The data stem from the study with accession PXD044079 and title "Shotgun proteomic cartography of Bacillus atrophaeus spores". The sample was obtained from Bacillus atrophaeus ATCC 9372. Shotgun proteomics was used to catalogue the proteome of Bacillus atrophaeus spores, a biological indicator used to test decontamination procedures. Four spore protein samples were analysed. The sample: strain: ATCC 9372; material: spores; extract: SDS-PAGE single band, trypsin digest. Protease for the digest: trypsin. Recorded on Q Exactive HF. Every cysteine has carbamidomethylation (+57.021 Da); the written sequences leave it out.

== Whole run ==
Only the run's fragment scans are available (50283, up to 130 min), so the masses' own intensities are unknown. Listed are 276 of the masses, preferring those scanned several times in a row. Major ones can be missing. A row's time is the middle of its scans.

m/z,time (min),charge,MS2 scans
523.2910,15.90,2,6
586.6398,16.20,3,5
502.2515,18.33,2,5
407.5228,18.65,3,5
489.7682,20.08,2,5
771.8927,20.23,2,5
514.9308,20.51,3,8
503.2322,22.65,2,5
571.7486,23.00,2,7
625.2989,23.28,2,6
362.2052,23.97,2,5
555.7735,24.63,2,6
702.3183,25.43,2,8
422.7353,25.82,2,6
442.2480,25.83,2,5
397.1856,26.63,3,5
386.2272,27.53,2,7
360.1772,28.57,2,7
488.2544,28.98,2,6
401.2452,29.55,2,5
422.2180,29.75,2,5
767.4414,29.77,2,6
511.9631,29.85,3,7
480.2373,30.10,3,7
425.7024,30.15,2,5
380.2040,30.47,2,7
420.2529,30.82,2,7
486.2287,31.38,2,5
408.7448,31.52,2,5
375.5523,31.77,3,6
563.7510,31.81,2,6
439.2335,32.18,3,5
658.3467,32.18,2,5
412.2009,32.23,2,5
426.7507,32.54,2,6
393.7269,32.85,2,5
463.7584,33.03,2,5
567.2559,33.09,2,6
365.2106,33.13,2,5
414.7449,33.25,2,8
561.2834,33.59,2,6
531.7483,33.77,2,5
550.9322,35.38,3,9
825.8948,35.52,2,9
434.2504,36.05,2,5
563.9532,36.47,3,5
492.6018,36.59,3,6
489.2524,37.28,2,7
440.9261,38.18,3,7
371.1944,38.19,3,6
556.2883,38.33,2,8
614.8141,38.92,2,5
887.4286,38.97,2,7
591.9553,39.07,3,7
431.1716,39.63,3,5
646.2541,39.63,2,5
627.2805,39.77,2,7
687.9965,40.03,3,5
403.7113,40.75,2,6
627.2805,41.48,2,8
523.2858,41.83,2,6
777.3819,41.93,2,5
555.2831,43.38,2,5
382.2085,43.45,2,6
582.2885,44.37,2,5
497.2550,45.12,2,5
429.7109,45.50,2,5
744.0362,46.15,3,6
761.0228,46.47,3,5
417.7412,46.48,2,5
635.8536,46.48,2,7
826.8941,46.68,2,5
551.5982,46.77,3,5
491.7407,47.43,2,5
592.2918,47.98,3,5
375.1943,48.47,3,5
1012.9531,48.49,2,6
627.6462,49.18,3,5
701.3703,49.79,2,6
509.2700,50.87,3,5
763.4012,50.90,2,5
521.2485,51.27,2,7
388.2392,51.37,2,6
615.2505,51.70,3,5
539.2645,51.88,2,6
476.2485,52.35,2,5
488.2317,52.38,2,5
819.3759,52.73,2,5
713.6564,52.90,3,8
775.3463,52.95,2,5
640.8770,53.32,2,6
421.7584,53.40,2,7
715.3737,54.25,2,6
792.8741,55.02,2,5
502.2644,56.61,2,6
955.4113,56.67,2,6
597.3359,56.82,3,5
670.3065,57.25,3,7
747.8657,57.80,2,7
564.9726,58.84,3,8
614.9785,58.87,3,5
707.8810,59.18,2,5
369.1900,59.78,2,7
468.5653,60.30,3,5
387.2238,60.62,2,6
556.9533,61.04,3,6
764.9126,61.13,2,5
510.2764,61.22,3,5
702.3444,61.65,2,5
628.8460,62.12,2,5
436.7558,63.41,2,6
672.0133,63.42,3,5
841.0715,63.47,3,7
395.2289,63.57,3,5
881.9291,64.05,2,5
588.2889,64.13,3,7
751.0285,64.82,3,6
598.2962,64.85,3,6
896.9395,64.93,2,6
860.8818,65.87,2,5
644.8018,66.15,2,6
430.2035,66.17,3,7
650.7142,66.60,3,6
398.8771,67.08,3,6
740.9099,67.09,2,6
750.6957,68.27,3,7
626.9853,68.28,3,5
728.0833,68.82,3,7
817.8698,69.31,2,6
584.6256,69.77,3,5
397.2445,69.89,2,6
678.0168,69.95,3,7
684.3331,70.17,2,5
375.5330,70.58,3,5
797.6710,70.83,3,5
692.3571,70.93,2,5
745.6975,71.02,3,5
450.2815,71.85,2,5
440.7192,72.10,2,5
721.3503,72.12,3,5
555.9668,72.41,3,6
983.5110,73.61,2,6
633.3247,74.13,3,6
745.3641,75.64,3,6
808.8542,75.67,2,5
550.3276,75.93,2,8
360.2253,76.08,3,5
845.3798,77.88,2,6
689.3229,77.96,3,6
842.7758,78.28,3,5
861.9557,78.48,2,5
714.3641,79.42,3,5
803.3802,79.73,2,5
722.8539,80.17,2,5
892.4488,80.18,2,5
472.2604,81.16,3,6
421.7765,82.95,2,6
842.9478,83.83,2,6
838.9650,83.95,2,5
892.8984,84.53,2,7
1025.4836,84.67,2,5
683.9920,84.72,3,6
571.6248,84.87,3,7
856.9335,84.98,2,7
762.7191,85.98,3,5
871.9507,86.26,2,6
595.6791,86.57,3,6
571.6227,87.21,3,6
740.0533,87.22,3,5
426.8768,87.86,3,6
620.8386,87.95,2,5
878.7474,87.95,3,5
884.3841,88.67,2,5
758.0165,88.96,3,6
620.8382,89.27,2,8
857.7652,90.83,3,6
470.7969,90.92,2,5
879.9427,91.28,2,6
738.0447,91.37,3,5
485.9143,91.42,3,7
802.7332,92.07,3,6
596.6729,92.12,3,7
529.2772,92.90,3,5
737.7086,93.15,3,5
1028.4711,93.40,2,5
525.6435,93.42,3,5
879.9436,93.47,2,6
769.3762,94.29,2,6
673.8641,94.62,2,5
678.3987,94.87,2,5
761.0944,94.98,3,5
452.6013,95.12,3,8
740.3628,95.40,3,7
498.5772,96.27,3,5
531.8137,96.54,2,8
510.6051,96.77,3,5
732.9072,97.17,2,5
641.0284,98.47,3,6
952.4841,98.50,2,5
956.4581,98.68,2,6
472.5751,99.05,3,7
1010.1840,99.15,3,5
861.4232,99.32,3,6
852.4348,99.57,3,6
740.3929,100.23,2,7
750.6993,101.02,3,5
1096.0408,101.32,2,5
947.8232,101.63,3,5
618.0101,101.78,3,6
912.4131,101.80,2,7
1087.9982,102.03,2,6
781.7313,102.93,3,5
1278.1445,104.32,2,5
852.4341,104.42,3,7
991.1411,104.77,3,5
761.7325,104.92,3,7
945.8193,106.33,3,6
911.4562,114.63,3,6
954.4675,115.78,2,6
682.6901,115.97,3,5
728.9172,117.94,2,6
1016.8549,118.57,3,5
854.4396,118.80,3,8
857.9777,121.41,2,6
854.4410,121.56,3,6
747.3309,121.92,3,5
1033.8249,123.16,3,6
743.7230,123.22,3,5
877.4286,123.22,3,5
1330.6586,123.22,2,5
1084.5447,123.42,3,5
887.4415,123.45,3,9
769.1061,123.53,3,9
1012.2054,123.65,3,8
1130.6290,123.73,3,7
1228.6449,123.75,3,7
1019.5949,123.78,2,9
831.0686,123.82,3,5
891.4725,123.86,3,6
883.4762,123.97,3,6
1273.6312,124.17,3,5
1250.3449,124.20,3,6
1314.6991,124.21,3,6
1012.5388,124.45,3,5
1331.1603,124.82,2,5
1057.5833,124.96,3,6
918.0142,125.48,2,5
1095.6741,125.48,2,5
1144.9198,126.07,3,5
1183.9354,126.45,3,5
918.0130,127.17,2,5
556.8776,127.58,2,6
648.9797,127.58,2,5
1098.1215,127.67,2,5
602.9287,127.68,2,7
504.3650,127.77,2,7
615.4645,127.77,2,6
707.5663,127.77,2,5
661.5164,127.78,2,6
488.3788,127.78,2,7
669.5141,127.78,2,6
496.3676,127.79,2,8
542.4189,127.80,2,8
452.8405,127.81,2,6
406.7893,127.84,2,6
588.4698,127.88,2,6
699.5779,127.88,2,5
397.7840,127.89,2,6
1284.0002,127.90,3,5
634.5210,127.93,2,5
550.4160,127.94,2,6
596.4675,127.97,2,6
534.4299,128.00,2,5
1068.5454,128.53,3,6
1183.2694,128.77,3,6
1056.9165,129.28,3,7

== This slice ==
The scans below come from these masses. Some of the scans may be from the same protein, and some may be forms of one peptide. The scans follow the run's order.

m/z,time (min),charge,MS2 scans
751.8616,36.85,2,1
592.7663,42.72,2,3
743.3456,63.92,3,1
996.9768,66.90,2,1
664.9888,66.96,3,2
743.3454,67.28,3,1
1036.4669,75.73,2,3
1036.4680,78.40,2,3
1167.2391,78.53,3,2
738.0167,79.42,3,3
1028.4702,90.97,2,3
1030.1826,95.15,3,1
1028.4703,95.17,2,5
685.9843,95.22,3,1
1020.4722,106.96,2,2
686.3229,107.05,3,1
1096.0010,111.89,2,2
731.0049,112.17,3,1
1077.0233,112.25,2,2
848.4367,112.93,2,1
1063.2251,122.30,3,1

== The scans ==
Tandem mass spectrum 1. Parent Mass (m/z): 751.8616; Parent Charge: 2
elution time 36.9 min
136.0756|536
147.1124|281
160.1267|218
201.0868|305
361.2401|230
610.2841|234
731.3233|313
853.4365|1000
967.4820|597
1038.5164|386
Annotation: 147.11 (y1 +K), 361.24 (y3 +TL), 853.44 (y7), 967.48 (y8 +N), 1038.52 (y9 +A), 201.09 (b2 +EA), 136.08 (Imm-Y)
Interpretation: EAYTANPEHETLK - 99%

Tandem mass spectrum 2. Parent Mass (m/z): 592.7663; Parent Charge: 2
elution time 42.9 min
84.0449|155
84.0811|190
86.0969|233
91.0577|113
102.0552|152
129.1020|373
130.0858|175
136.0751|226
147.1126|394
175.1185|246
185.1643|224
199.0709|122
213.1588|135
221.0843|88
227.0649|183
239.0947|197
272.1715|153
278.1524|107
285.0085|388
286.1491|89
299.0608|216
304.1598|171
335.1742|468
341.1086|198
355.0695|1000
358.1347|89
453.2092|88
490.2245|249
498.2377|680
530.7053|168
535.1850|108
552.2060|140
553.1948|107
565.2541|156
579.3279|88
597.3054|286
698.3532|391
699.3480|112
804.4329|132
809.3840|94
Annotation: 147.11 (y1 +K), 278.15 (y2 +M), 335.17 (y3 +G), 498.24 (y4 +Y), 597.31 (y5 +V), 698.35 (y6 +T), 129.10 (y1-H2O), 130.09 (y1-NH3), 809.38 (y7-NH3), 227.06 (b2-H2O), 341.11 (b3-H2O), 102.06 (a1), 358.13 (int DNQ), 84.04 (Imm-E-H2O), 84.08 (Imm-K-NH3), 136.08 (Imm-Y)
Interpretation: EDNQTVYGMK - 99%

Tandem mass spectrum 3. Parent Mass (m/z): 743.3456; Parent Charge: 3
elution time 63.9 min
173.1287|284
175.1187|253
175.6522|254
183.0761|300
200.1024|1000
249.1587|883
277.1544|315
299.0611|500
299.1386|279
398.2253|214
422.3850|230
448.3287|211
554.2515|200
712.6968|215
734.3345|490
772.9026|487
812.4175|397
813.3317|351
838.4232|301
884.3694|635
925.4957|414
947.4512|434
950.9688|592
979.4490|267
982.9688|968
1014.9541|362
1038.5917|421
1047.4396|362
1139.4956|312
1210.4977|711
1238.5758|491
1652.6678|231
Annotation: 175.12 (y1 +R), 979.45 (y17++), 1014.95 (y18++ +A), 200.10 (b2 +AQ), 398.23 (y7-H2O++), 947.45 (y17-CH4SO++), 982.97 (y18-CH4SO++), 183.08 (b2-NH3)
Interpretation: AQASMM[+15.9949]TM[+15.9949]ASLEMTNPAVRR - 15%; alternatively AQASM[+15.9949]M[+15.9949]TMASLEMTNPAVRR - 15%; alternatively AQASM[+15.9949]MTM[+15.9949]ASLEMTNPAVRR - 10%; alternatively AQASMM[+15.9949]TMASLEM[+15.9949]TNPAVRR - 5%
Probably co-isolated: YIYYASGDSYER (2+), giving 277.15 (b2), 813.33 (y7), 884.37 (y8), 1047.44 (y9), 1210.50 (y10)

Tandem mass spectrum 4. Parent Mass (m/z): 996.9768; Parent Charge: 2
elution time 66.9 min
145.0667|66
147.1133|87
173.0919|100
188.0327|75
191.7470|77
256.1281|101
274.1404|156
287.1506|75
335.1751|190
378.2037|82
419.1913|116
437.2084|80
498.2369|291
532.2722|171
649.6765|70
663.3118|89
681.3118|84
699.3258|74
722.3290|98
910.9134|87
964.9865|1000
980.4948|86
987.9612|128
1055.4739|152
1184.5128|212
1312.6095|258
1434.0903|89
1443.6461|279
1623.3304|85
Against scan 2, this peptide measures about 808.42 Da heavier. Recurring here: that scan's y1, y3 and y4.
Annotation: 147.11 (y1 +K), 335.18 (y3 +GM), 498.24 (y4 +Y), 1055.47 (y9), 1184.51 (y10 +E), 1312.61 (y11 +K), 1443.65 (y12 +M), 722.33 (y12++), 910.91 (y15++ +TYL), 173.09 (b2 +TA), 274.14 (b3 +T), 437.21 (b4 +Y), 256.13 (b3-H2O), 419.19 (b4-H2O), 532.27 (b5-H2O), 663.31 (b6-H2O), 987.96 (parent-H2O++), 378.20 (int TYL)
Interpretation: TATYLMKEDNQTVYGMK - 99%

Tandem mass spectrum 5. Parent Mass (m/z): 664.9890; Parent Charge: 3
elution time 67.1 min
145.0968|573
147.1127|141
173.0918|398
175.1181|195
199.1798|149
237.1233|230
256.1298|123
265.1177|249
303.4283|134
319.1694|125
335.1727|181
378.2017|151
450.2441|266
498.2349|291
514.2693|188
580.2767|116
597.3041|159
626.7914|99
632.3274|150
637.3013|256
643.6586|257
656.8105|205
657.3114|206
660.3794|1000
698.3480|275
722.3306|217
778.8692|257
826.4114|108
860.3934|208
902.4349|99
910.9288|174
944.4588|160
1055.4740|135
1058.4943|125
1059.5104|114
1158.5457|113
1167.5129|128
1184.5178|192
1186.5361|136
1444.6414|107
The same neutral mass as scan 4, at another charge and at about the same time. The peaks in common include scan 4's b2, y1, y3, y4, y9, y10, y12++ and y15++.
Annotation: 147.11 (y1 +K), 335.17 (y3 +GM), 498.23 (y4 +Y), 597.30 (y5 +V), 698.35 (y6 +T), 826.41 (y7 +Q), 1055.47 (y9 +DN), 1184.52 (y10 +E), 656.81 (y11++ +K), 722.33 (y12++ +M), 778.87 (y13++ +L), 860.39 (y14++ +Y), 910.93 (y15++ +T), 173.09 (b2 +TA), 1167.51 (b10), 580.28 (y5-NH3), 256.13 (b3-H2O), 145.10 (a2), 237.12 (int TY-CO), 265.12 (int TY), 378.20 (int TYL), 657.31 (y11++ iso1)
Interpretation: TATYLMKEDNQTVYGMK - 90%

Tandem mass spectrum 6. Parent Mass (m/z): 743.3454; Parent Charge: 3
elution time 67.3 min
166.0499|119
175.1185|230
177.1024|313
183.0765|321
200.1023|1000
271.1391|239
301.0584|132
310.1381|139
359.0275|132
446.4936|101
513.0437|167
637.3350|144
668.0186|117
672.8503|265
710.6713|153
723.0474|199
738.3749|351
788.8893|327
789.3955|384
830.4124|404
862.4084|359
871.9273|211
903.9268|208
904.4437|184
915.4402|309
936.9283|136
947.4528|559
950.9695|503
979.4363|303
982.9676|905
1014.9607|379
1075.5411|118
Annotation: 175.12 (y1 +R), 637.34 (y11++), 672.85 (y12++ +A), 738.37 (y13++ +M), 788.89 (y14++ +T), 862.41 (y15++ +M[+15.9949]), 979.44 (y17++ +SM[+15.9949]), 1014.96 (y18++ +A), 200.10 (b2 +AQ), 271.14 (b3 +A), 830.41 (y15-CH4SO++), 947.45 (y17-CH4SO++), 982.97 (y18-CH4SO++), 183.08 (b2-NH3), 789.40 (y14++ iso1)
Interpretation: AQASM[+15.9949]M[+15.9949]TMASLEMTNPAVRR - 90%

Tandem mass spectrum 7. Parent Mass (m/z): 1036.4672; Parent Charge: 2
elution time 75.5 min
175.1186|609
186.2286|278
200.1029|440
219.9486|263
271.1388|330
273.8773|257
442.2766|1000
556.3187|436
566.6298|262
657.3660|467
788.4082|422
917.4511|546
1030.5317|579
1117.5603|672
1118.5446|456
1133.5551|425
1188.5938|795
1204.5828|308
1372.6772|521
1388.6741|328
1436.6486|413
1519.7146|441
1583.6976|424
Relative to scan 6, the neutral mass is about 156.09 Da lighter. Recurring here: scan 6's b2, b3 and y1.
Annotation: 175.12 (y1 +R), 442.28 (y4 +PAV), 556.32 (y5 +N), 657.37 (y6 +T), 788.41 (y7 +M), 917.45 (y8 +E), 1030.53 (y9 +L), 1117.56 (y10 +S), 1188.59 (y11 +A), 1583.70 (y14 +M[+15.9949]TM[+15.9949]), 200.10 (b2 +AQ), 271.14 (b3 +A), 1372.68 (y13-CH4SO), 1519.71 (y14-CH4SO)
Interpretation: AQASMM[+15.9949]TM[+15.9949]ASLEMTNPAVR - 75%; alternatively AQASM[+15.9949]M[+15.9949]TMASLEMTNPAVR - 15%; alternatively AQASM[+15.9949]MTM[+15.9949]ASLEMTNPAVR - 10%

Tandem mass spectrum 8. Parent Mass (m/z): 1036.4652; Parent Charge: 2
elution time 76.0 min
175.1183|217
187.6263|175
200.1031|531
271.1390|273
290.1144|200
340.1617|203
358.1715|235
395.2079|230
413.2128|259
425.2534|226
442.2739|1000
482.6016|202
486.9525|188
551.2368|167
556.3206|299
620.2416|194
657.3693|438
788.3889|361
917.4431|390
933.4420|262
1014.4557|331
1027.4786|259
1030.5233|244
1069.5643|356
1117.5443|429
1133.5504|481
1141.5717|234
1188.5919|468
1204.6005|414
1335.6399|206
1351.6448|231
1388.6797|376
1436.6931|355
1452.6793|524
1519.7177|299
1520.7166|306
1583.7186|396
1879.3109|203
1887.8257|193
Compared with scan 6, the neutral mass is about 156.10 Da lighter. Recurring here: that scan's b2, b3 and y1.
Annotation: 175.12 (y1 +R), 442.27 (y4 +PAV), 556.32 (y5 +N), 657.37 (y6 +T), 933.44 (y8 +EM[+15.9949]), 1133.55 (y10 +SL), 1204.60 (y11 +A), 1351.64 (y12 +M[+15.9949]), 1452.68 (y13 +T), 1583.72 (y14 +M), 200.10 (b2 +AQ), 271.14 (b3 +A), 358.17 (b4 +S), 620.24 (b6 +MM), 425.25 (y4-NH3), 1069.56 (y10-CH4SO), 1388.68 (y13-CH4SO), 1519.72 (y14-CH4SO), 340.16 (b4-H2O), 1027.48 (parent-H2O++), 290.11 (int ASM), 1520.72 (y14-CH4SO iso1)
Interpretation: AQASMMTM[+15.9949]ASLEM[+15.9949]TNPAVR - 80%; alternatively AQASMM[+15.9949]TMASLEM[+15.9949]TNPAVR - 20%

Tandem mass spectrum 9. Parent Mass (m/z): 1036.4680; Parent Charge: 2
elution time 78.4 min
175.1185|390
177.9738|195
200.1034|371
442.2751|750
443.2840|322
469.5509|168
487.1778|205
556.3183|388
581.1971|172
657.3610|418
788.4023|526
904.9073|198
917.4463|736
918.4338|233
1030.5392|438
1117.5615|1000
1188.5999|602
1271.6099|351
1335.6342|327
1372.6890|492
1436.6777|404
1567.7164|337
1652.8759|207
Annotation: 175.12 (y1 +R), 442.28 (y4 +PAV), 556.32 (y5 +N), 657.36 (y6 +T), 788.40 (y7 +M), 917.45 (y8 +E), 1030.54 (y9 +L), 1117.56 (y10 +S), 1188.60 (y11 +A), 1335.63 (y12 +M[+15.9949]), 1436.68 (y13 +T), 1567.72 (y14 +M), 200.10 (b2 +AQ), 1372.69 (y13-CH4SO)
Interpretation: AQASM[+15.9949]MTM[+15.9949]ASLEMTNPAVR - 95%; alternatively AQASMM[+15.9949]TM[+15.9949]ASLEMTNPAVR - 5%

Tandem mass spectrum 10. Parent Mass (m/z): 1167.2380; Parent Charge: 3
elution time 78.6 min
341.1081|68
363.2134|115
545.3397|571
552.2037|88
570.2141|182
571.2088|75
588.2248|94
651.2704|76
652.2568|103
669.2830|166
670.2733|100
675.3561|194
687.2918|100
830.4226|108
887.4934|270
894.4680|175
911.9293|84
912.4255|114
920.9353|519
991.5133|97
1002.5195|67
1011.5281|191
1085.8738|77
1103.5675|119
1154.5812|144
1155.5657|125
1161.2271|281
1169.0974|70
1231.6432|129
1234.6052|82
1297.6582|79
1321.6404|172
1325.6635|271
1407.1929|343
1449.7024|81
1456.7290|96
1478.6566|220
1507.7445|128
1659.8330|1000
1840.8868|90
Annotation: 545.34 (y5), 887.49 (y8 +IND), 1002.52 (y9 +D), 1103.57 (y10 +T), 1234.61 (y11 +M), 1321.64 (y12 +S), 1449.70 (y13 +Q), 1659.83 (y15 +PL), 830.42 (y15++), 894.47 (y16++ +K), 1011.53 (y18++ +PH), 1231.64 (y22++), 1325.66 (y24++ +GM), 1407.19 (y25++ +Y), 1456.73 (y26++ +V), 1085.87 (y29+++ +NQT), 588.22 (b5), 687.29 (b6 +V), 1478.66 (b13), 920.94 (b16++ +PHK), 341.11 (b3-H2O), 570.21 (b5-H2O), 669.28 (b6-H2O), 670.27 (b6-NH3), 911.93 (b16-H2O++), 912.43 (b16-NH3++), 1161.23 (parent-H2O+++), 363.21 (int PHK), 675.36 (int PSQPHK)
Interpretation: EDNQTVYGMKPSQPHKPLQSMTDINDGLISR - 90%

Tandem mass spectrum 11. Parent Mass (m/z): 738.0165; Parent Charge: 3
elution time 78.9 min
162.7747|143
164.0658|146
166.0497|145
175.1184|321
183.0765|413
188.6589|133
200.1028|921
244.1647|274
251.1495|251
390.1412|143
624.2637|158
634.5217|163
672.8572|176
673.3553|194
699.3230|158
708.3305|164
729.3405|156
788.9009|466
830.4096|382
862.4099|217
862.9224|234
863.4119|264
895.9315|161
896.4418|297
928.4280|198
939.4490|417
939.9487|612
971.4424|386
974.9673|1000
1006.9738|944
Against scan 6, the neutral mass is about 15.99 Da lighter. The peaks in common include scan 6's b2, y1, y12++, y14++ and y15++. Moved by the same mass, divided by the ion's charge: scan 6's y17++ to 971.44, y18++ to 1006.97.
Annotation: 175.12 (y1 +R), 672.86 (y12++), 788.90 (y14++ +TM), 862.41 (y15++ +M[+15.9949]), 971.44 (y17++ +SM), 1006.97 (y18++ +A), 200.10 (b2 +AQ), 939.45 (y17-CH4SO++), 974.97 (y18-CH4SO++), 183.08 (b2-NH3), 673.36 (y12++ iso1), 939.95 (y17-CH4SO++ iso1)
Interpretation: AQASMM[+15.9949]TMASLEMTNPAVRR - 80%; alternatively AQASM[+15.9949]MTMASLEMTNPAVRR - 5%

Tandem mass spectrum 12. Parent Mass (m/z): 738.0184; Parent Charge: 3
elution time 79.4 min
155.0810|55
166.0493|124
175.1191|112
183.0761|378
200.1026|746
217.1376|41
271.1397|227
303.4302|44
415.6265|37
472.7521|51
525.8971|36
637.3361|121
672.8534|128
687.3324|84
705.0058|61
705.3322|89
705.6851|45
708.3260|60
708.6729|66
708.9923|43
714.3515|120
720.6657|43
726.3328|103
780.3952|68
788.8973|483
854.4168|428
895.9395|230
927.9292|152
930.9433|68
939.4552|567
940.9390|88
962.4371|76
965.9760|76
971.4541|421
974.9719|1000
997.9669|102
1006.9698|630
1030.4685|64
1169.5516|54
Compared with scan 6, the neutral mass is about 15.98 Da lighter. The peaks in common include scan 6's b2, b3, y1, y11++, y12++ and y14++. Moved by the same mass, divided by the ion's charge: scan 6's y15++ to 854.42, y17++ to 971.45, y18++ to 1006.97.
Annotation: 175.12 (y1 +R), 472.75 (y8++), 637.34 (y11++ +SLE), 672.85 (y12++ +A), 788.90 (y14++ +TM), 854.42 (y15++ +M), 927.93 (y16++ +M[+15.9949]), 971.45 (y17++ +S), 1006.97 (y18++ +A), 200.10 (b2 +AQ), 271.14 (b3 +A), 895.94 (y16-CH4SO++), 939.46 (y17-CH4SO++), 962.44 (y17-H2O++), 974.97 (y18-CH4SO++), 997.97 (y18-H2O++), 183.08 (b2-NH3)
Interpretation: AQASM[+15.9949]MTMASLEMTNPAVRR - 85%

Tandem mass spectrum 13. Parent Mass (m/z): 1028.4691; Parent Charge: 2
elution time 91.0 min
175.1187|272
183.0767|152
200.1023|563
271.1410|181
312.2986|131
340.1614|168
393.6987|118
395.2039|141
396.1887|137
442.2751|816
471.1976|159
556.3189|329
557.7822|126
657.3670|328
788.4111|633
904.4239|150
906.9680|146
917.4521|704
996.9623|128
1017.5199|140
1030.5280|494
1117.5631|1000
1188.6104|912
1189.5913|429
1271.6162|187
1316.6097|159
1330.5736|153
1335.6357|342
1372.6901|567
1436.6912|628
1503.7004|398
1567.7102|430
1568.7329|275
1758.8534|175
Against scan 9, this peptide measures about 16.00 Da lighter. Shared peaks include scan 9's y7, y8, y9, y10, y11, y12, y13 and y14.
Annotation: 175.12 (y1 +R), 442.28 (y4 +PAV), 556.32 (y5 +N), 657.37 (y6 +T), 788.41 (y7 +M), 917.45 (y8 +E), 1030.53 (y9 +L), 1117.56 (y10 +S), 1188.61 (y11 +A), 1335.64 (y12 +M[+15.9949]), 1436.69 (y13 +T), 1567.71 (y14 +M), 200.10 (b2 +AQ), 271.14 (b3 +A), 1372.69 (y13-CH4SO), 183.08 (b2-NH3), 340.16 (b4-H2O), 471.20 (b5-H2O)
Interpretation: AQASMMTM[+15.9949]ASLEMTNPAVR - 99%

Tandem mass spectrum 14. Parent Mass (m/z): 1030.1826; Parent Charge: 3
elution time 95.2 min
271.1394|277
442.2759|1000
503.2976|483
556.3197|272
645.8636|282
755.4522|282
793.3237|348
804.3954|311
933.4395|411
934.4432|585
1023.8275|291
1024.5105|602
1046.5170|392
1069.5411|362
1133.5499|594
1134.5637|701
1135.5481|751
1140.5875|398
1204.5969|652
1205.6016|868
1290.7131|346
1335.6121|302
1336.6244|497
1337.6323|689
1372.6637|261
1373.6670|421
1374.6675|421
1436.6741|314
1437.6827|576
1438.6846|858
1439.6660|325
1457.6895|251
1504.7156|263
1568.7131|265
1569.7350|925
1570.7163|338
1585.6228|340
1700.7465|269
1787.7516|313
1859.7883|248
Annotation: none made
Interpretation: unidentified

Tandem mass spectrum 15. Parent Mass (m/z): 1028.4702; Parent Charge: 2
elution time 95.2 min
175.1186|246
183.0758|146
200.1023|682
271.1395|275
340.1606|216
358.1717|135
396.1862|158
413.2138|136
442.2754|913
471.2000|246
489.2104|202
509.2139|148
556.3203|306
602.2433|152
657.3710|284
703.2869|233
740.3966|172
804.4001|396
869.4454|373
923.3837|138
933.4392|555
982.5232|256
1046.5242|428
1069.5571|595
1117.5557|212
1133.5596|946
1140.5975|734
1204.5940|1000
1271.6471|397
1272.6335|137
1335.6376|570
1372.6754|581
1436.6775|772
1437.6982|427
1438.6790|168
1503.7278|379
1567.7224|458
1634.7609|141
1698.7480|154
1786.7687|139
The same precursor as scan 13, but 4 min later. A modification may sit on another residue here, which would move the fragments between the two sites. Recurring here: scan 13's b3, y1, y4, y5, y6, y12, y13 and y14.
Annotation: 175.12 (y1 +R), 442.28 (y4 +PAV), 556.32 (y5 +N), 657.37 (y6 +T), 804.40 (y7 +M[+15.9949]), 933.44 (y8 +E), 1046.52 (y9 +L), 1133.56 (y10 +S), 1204.59 (y11 +A), 1335.64 (y12 +M), 1436.68 (y13 +T), 1567.72 (y14 +M), 1698.75 (y15 +M), 200.10 (b2 +AQ), 271.14 (b3 +A), 358.17 (b4 +S), 489.21 (b5 +M), 923.38 (b9), 869.45 (y8-CH4SO), 982.52 (y9-CH4SO), 1069.56 (y10-CH4SO), 1140.60 (y11-CH4SO), 1372.68 (y13-CH4SO), 1503.73 (y14-CH4SO), 1634.76 (y15-CH4SO), 183.08 (b2-NH3), 340.16 (b4-H2O), 471.20 (b5-H2O), 602.24 (b6-H2O), 703.29 (b7-H2O)
Interpretation: AQASMMTMASLEM[+15.9949]TNPAVR - 99%

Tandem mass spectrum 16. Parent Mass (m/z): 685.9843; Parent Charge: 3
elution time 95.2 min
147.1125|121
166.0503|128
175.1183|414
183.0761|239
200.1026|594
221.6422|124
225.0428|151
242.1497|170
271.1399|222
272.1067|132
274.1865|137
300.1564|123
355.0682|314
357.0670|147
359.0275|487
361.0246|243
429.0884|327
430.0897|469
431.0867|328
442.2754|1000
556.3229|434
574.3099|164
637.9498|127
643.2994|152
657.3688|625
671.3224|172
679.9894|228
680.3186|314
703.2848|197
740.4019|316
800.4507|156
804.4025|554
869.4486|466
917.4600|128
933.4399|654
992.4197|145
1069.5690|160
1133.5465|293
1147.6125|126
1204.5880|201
The same neutral mass as scan 15, in a different charge state and at about the same time. The peaks in common include scan 15's y1, y4, y5, y6, y7, y8, y10 and y11.
Annotation: 175.12 (y1 +R), 274.19 (y2 +V), 442.28 (y4 +PA), 221.64 (y4++), 556.32 (y5 +N), 657.37 (y6 +T), 804.40 (y7 +M[+15.9949]), 933.44 (y8 +E), 1133.55 (y10 +SL), 1204.59 (y11 +A), 200.10 (b2 +AQ), 271.14 (b3 +A), 740.40 (y7-CH4SO), 869.45 (y8-CH4SO), 183.08 (b2-NH3), 703.28 (b7-H2O)
Interpretation: AQASMMTMASLEM[+15.9949]TNPAVR - 99%

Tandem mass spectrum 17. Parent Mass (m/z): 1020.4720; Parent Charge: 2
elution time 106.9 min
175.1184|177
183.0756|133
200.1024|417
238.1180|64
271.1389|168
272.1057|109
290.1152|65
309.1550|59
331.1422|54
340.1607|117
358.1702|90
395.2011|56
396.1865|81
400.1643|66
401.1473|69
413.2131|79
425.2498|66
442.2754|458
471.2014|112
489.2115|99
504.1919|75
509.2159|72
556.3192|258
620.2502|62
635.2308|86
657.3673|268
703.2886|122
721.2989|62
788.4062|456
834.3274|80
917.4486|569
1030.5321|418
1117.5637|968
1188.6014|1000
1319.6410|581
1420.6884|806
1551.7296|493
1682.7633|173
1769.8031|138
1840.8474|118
Relative to scan 13, the neutral mass is about 15.99 Da lighter. The peaks in common include that scan's y4, y5, y6, y7, y8, y9, y10 and y11. Shifted by that mass: scan 13's y12 to 1319.64, y13 to 1420.69, y14 to 1551.73.
Annotation: 175.12 (y1 +R), 442.28 (y4 +PAV), 556.32 (y5 +N), 657.37 (y6 +T), 788.41 (y7 +M), 917.45 (y8 +E), 1030.53 (y9 +L), 1117.56 (y10 +S), 1188.60 (y11 +A), 1319.64 (y12 +M), 1420.69 (y13 +T), 1551.73 (y14 +M), 1682.76 (y15 +M), 1769.80 (y16 +S), 1840.85 (y17 +A), 200.10 (b2 +AQ), 271.14 (b3 +A), 358.17 (b4 +S), 489.21 (b5 +M), 620.25 (b6 +M), 721.30 (b7 +T), 425.25 (y4-NH3), 183.08 (b2-NH3), 340.16 (b4-H2O), 471.20 (b5-H2O), 703.29 (b7-H2O), 834.33 (b8-H2O), 272.11 (int ASM-H2O), 290.12 (int ASM)
Interpretation: AQASMMTMASLEMTNPAVR - 99%

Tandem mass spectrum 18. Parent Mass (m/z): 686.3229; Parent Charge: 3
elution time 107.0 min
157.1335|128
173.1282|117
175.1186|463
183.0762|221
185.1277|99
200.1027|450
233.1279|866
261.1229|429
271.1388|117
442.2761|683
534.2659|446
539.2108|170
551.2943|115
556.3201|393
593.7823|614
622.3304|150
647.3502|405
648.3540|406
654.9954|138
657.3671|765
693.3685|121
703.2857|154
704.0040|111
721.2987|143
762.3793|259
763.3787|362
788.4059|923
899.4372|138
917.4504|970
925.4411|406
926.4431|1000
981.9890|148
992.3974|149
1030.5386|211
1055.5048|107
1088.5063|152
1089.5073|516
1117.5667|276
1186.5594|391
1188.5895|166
Annotation: 175.12 (y1 +R), 442.28 (y4 +PAV), 556.32 (y5 +N), 657.37 (y6 +T), 788.41 (y7 +M), 917.45 (y8 +E), 1030.54 (y9 +L), 1117.57 (y10 +S), 200.10 (b2 +AQ), 271.14 (b3 +A), 721.30 (b7), 899.44 (y8-H2O), 183.08 (b2-NH3), 703.29 (b7-H2O)
Interpretation: AQASMMTM[+15.9949]ASLEMTNPAVR at M+1 - 85%

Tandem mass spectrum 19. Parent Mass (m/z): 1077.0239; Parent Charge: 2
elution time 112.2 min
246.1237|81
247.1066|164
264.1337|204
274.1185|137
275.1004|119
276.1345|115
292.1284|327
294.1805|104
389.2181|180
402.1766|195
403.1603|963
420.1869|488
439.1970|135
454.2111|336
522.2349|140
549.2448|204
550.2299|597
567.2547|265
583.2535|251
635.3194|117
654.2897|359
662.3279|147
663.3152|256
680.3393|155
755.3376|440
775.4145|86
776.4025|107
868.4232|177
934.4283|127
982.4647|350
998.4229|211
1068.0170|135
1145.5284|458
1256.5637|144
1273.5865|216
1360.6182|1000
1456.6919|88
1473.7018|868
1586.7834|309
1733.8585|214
Annotation: 294.18 (y2 +FK), 454.21 (y3 +C), 583.25 (y4 +E), 654.29 (y5 +A), 755.34 (y6 +T), 868.42 (y7 +L), 982.46 (y8 +N), 1145.53 (y9 +Y), 1273.59 (y10 +Q), 1360.62 (y11 +S), 1473.70 (y12 +L), 1586.78 (y13 +I), 1733.86 (y14 +F), 292.13 (b2 +QY), 420.19 (b3 +Q), 567.25 (b4 +F), 680.34 (b5 +I), 1256.56 (y10-NH3), 274.12 (b2-H2O), 275.10 (b2-NH3), 402.18 (b3-H2O), 403.16 (b3-NH3), 549.24 (b4-H2O), 550.23 (b4-NH3), 662.33 (b5-H2O), 663.32 (b5-NH3), 775.41 (b6-H2O), 776.40 (b6-NH3), 264.13 (a2), 1068.02 (parent-H2O++), 276.13 (int QF), 389.22 (int QFI), 439.20 (int YQF)
Interpretation: QYQFILSQYNLTAECFK - 99%

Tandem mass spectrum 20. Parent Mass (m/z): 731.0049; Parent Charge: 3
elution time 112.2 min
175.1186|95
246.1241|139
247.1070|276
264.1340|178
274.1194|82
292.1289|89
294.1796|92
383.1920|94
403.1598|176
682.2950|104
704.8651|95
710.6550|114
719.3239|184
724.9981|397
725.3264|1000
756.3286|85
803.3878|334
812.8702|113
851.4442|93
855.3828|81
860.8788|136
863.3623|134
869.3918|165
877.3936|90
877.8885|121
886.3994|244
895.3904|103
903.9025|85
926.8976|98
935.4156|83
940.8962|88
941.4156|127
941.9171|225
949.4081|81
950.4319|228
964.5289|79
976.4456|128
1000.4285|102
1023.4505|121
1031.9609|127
Annotation: 294.18 (y2 +FK), 756.33 (y12++), 812.87 (y13++ +I), 886.40 (y14++ +F), 950.43 (y15++ +Q), 1031.96 (y16++ +Y), 292.13 (b2 +QY), 877.39 (y14-H2O++), 877.89 (y14-NH3++), 941.92 (y15-NH3++), 1023.45 (y16-NH3++), 274.12 (b2-H2O), 403.16 (b3-NH3), 264.13 (a2), 725.00 (parent-H2O+++), 725.33 (parent-NH3+++)
Interpretation: QYQFILSQYNLTAECFK and a potassium ion in place of a proton (+37.956 Da), position not fixed by the fragments - 35%

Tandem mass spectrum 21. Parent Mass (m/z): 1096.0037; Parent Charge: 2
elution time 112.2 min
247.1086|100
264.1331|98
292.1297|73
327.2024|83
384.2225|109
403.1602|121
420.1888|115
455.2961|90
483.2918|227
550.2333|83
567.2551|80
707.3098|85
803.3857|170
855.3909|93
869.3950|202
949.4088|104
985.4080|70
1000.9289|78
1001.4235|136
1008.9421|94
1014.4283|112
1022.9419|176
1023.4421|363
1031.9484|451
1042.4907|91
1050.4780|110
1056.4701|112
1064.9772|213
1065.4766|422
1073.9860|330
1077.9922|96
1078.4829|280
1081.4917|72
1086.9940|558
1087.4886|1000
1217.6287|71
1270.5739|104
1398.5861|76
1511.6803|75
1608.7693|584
Annotation: 1398.59 (y11), 1511.68 (y12 +L), 292.13 (b2 +QY), 420.19 (b3 +Q), 567.26 (b4 +F), 1023.44 (y16-NH3++), 403.16 (b3-NH3), 550.23 (b4-NH3), 264.13 (a2), 1086.99 (parent-H2O++), 1087.49 (parent-NH3++)
Interpretation: QYQFILSQYNLTAECFK plus a potassium ion in place of a proton (+37.956 Da), site not determined - 40%

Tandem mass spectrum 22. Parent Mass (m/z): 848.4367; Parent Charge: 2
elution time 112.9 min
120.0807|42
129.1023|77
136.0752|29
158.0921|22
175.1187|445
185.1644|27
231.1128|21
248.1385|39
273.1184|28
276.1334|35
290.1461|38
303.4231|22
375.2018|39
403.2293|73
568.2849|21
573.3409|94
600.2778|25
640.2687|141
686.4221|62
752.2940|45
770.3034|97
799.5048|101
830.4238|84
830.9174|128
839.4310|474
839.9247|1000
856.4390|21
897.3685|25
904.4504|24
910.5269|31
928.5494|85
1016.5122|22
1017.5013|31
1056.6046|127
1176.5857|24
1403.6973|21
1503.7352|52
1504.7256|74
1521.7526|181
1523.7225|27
Annotation: 175.12 (y1 +R), 290.15 (y2 +D), 403.23 (y3 +L), 573.34 (y5 +GI), 686.42 (y6 +L), 799.50 (y7 +L), 928.55 (y8 +E), 1056.60 (y9 +Q), 276.13 (b2 +QF), 375.20 (b3 +V), 640.27 (b5 +QD[+21.9819]), 897.37 (b7 +QE), 1521.75 (b13), 158.09 (y1-NH3), 273.12 (y2-NH3), 910.53 (y8-H2O), 1176.59 (y10-NH3), 1403.70 (y12-NH3), 1503.74 (b13-H2O), 1504.73 (b13-NH3), 248.14 (a2), 839.43 (parent-H2O++), 839.92 (parent-NH3++), 120.08 (Imm-F)
Interpretation: QFVQDQELLGILDR + a sodium ion in place of a proton (+21.982 Da) (site open) - 90%

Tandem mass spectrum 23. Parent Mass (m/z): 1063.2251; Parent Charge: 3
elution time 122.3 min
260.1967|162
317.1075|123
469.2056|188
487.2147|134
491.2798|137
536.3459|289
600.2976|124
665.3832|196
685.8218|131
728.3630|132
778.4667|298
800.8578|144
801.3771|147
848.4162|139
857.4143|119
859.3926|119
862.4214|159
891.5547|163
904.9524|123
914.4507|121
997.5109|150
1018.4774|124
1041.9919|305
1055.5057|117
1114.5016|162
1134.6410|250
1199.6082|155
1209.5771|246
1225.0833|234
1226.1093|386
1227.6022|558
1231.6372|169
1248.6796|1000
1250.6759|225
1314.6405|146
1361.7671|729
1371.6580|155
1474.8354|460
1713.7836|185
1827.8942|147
Annotation: 260.20 (y2 +LK), 536.35 (y4 +YI), 665.38 (y5 +E), 778.47 (y6 +L), 891.55 (y7 +I), 1134.64 (y9 +DQ), 1248.68 (y10 +N), 1361.77 (y11 +I), 1474.84 (y12 +L), 1231.64 (y22++), 1114.50 (b9), 1227.60 (b10 +I), 1314.64 (b11 +S), 1371.66 (b12 +G), 800.86 (b15++ +GDG), 1713.78 (b16 +L), 857.41 (b16++), 1209.58 (b10-H2O), 848.42 (b16-H2O++), 904.95 (b17-H2O++), 1199.61 (a10), 317.11 (int SGGD)
Interpretation: ETPEIRDCLISGGDGLLINDQILEYILK - 99%

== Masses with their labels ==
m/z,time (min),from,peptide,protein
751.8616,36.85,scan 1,EAYTANPEHETLK,"L-lysine 2,3-aminomutase (A0ABM5LXL8)"
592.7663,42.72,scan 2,EDNQTVYGMK,Spore coat protein (A0ABM5LUP9)
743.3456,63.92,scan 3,AQASMM[+15.9949]TM[+15.9949]ASLEMTNPAVRR (only a guess),"Spore coat protein (A0ABM5LUP9), if the peptide is right"
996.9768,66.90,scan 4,TATYLMKEDNQTVYGMK,Spore coat protein (A0ABM5LUP9)
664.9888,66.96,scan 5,TATYLMKEDNQTVYGMK,Spore coat protein (A0ABM5LUP9)
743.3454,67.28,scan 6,AQASM[+15.9949]M[+15.9949]TMASLEMTNPAVRR,Spore coat protein (A0ABM5LUP9)
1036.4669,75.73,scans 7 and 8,AQASMMTM[+15.9949]ASLEM[+15.9949]TNPAVR (site uncertain),Spore coat protein (A0ABM5LUP9)
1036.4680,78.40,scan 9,AQASM[+15.9949]MTM[+15.9949]ASLEMTNPAVR (site uncertain),Spore coat protein (A0ABM5LUP9)
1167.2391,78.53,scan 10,EDNQTVYGMKPSQPHKPLQSMTDINDGLISR,Spore coat protein (A0ABM5LUP9)
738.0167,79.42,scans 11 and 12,AQASM[+15.9949]MTMASLEMTNPAVRR,Spore coat protein (A0ABM5LUP9)
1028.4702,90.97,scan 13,AQASMMTM[+15.9949]ASLEMTNPAVR,Spore coat protein (A0ABM5LUP9)
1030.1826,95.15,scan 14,unknown,-
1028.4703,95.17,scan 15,AQASMMTMASLEM[+15.9949]TNPAVR,Spore coat protein (A0ABM5LUP9)
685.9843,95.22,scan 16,AQASMMTMASLEM[+15.9949]TNPAVR,Spore coat protein (A0ABM5LUP9)
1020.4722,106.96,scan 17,AQASMMTMASLEMTNPAVR,Spore coat protein (A0ABM5LUP9)
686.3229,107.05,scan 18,AQASMMTM[+15.9949]ASLEMTNPAVR at M+1,Spore coat protein (A0ABM5LUP9)
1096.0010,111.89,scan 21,QYQFILSQYNLTAECFK with a potassium ion in place of a proton (+37.956 Da) (unlocalised) (only a guess),"Spore coat protein (A0ABM5LUP9), if the peptide is right"
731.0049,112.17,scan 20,QYQFILSQYNLTAECFK + a potassium ion in place of a proton (+37.956 Da) (site open) (only a guess),"Spore coat protein (A0ABM5LUP9), if the peptide is right"
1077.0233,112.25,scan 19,QYQFILSQYNLTAECFK,Spore coat protein (A0ABM5LUP9)
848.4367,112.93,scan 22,"QFVQDQELLGILDR plus a sodium ion in place of a proton (+21.982 Da), site not determined",Spore coat protein (A0ABM5LUP9)
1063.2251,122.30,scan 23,ETPEIRDCLISGGDGLLINDQILEYILK,"L-lysine 2,3-aminomutase (A0ABM5LXL8)"

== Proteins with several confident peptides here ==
- Scans 1 and 23: 2 peptides of L-lysine 2,3-aminomutase (BATR1942_08565, A0ABM5LXL8). These scans cover residues 168-195 and 428-440 of its 472 residues.
- Scans 2, 4, 5, 6, 7, 8, 9, 10, 11, 12, 13, 15, 16, 17, 18, 19 and 22: 7 peptides of Spore coat protein (BATR1942_02180, A0ABM5LUP9). These scans cover residues 23-53, 62-99 and 107-126 of its 191 residues. Scans 3, 20 and 21 may belong here too.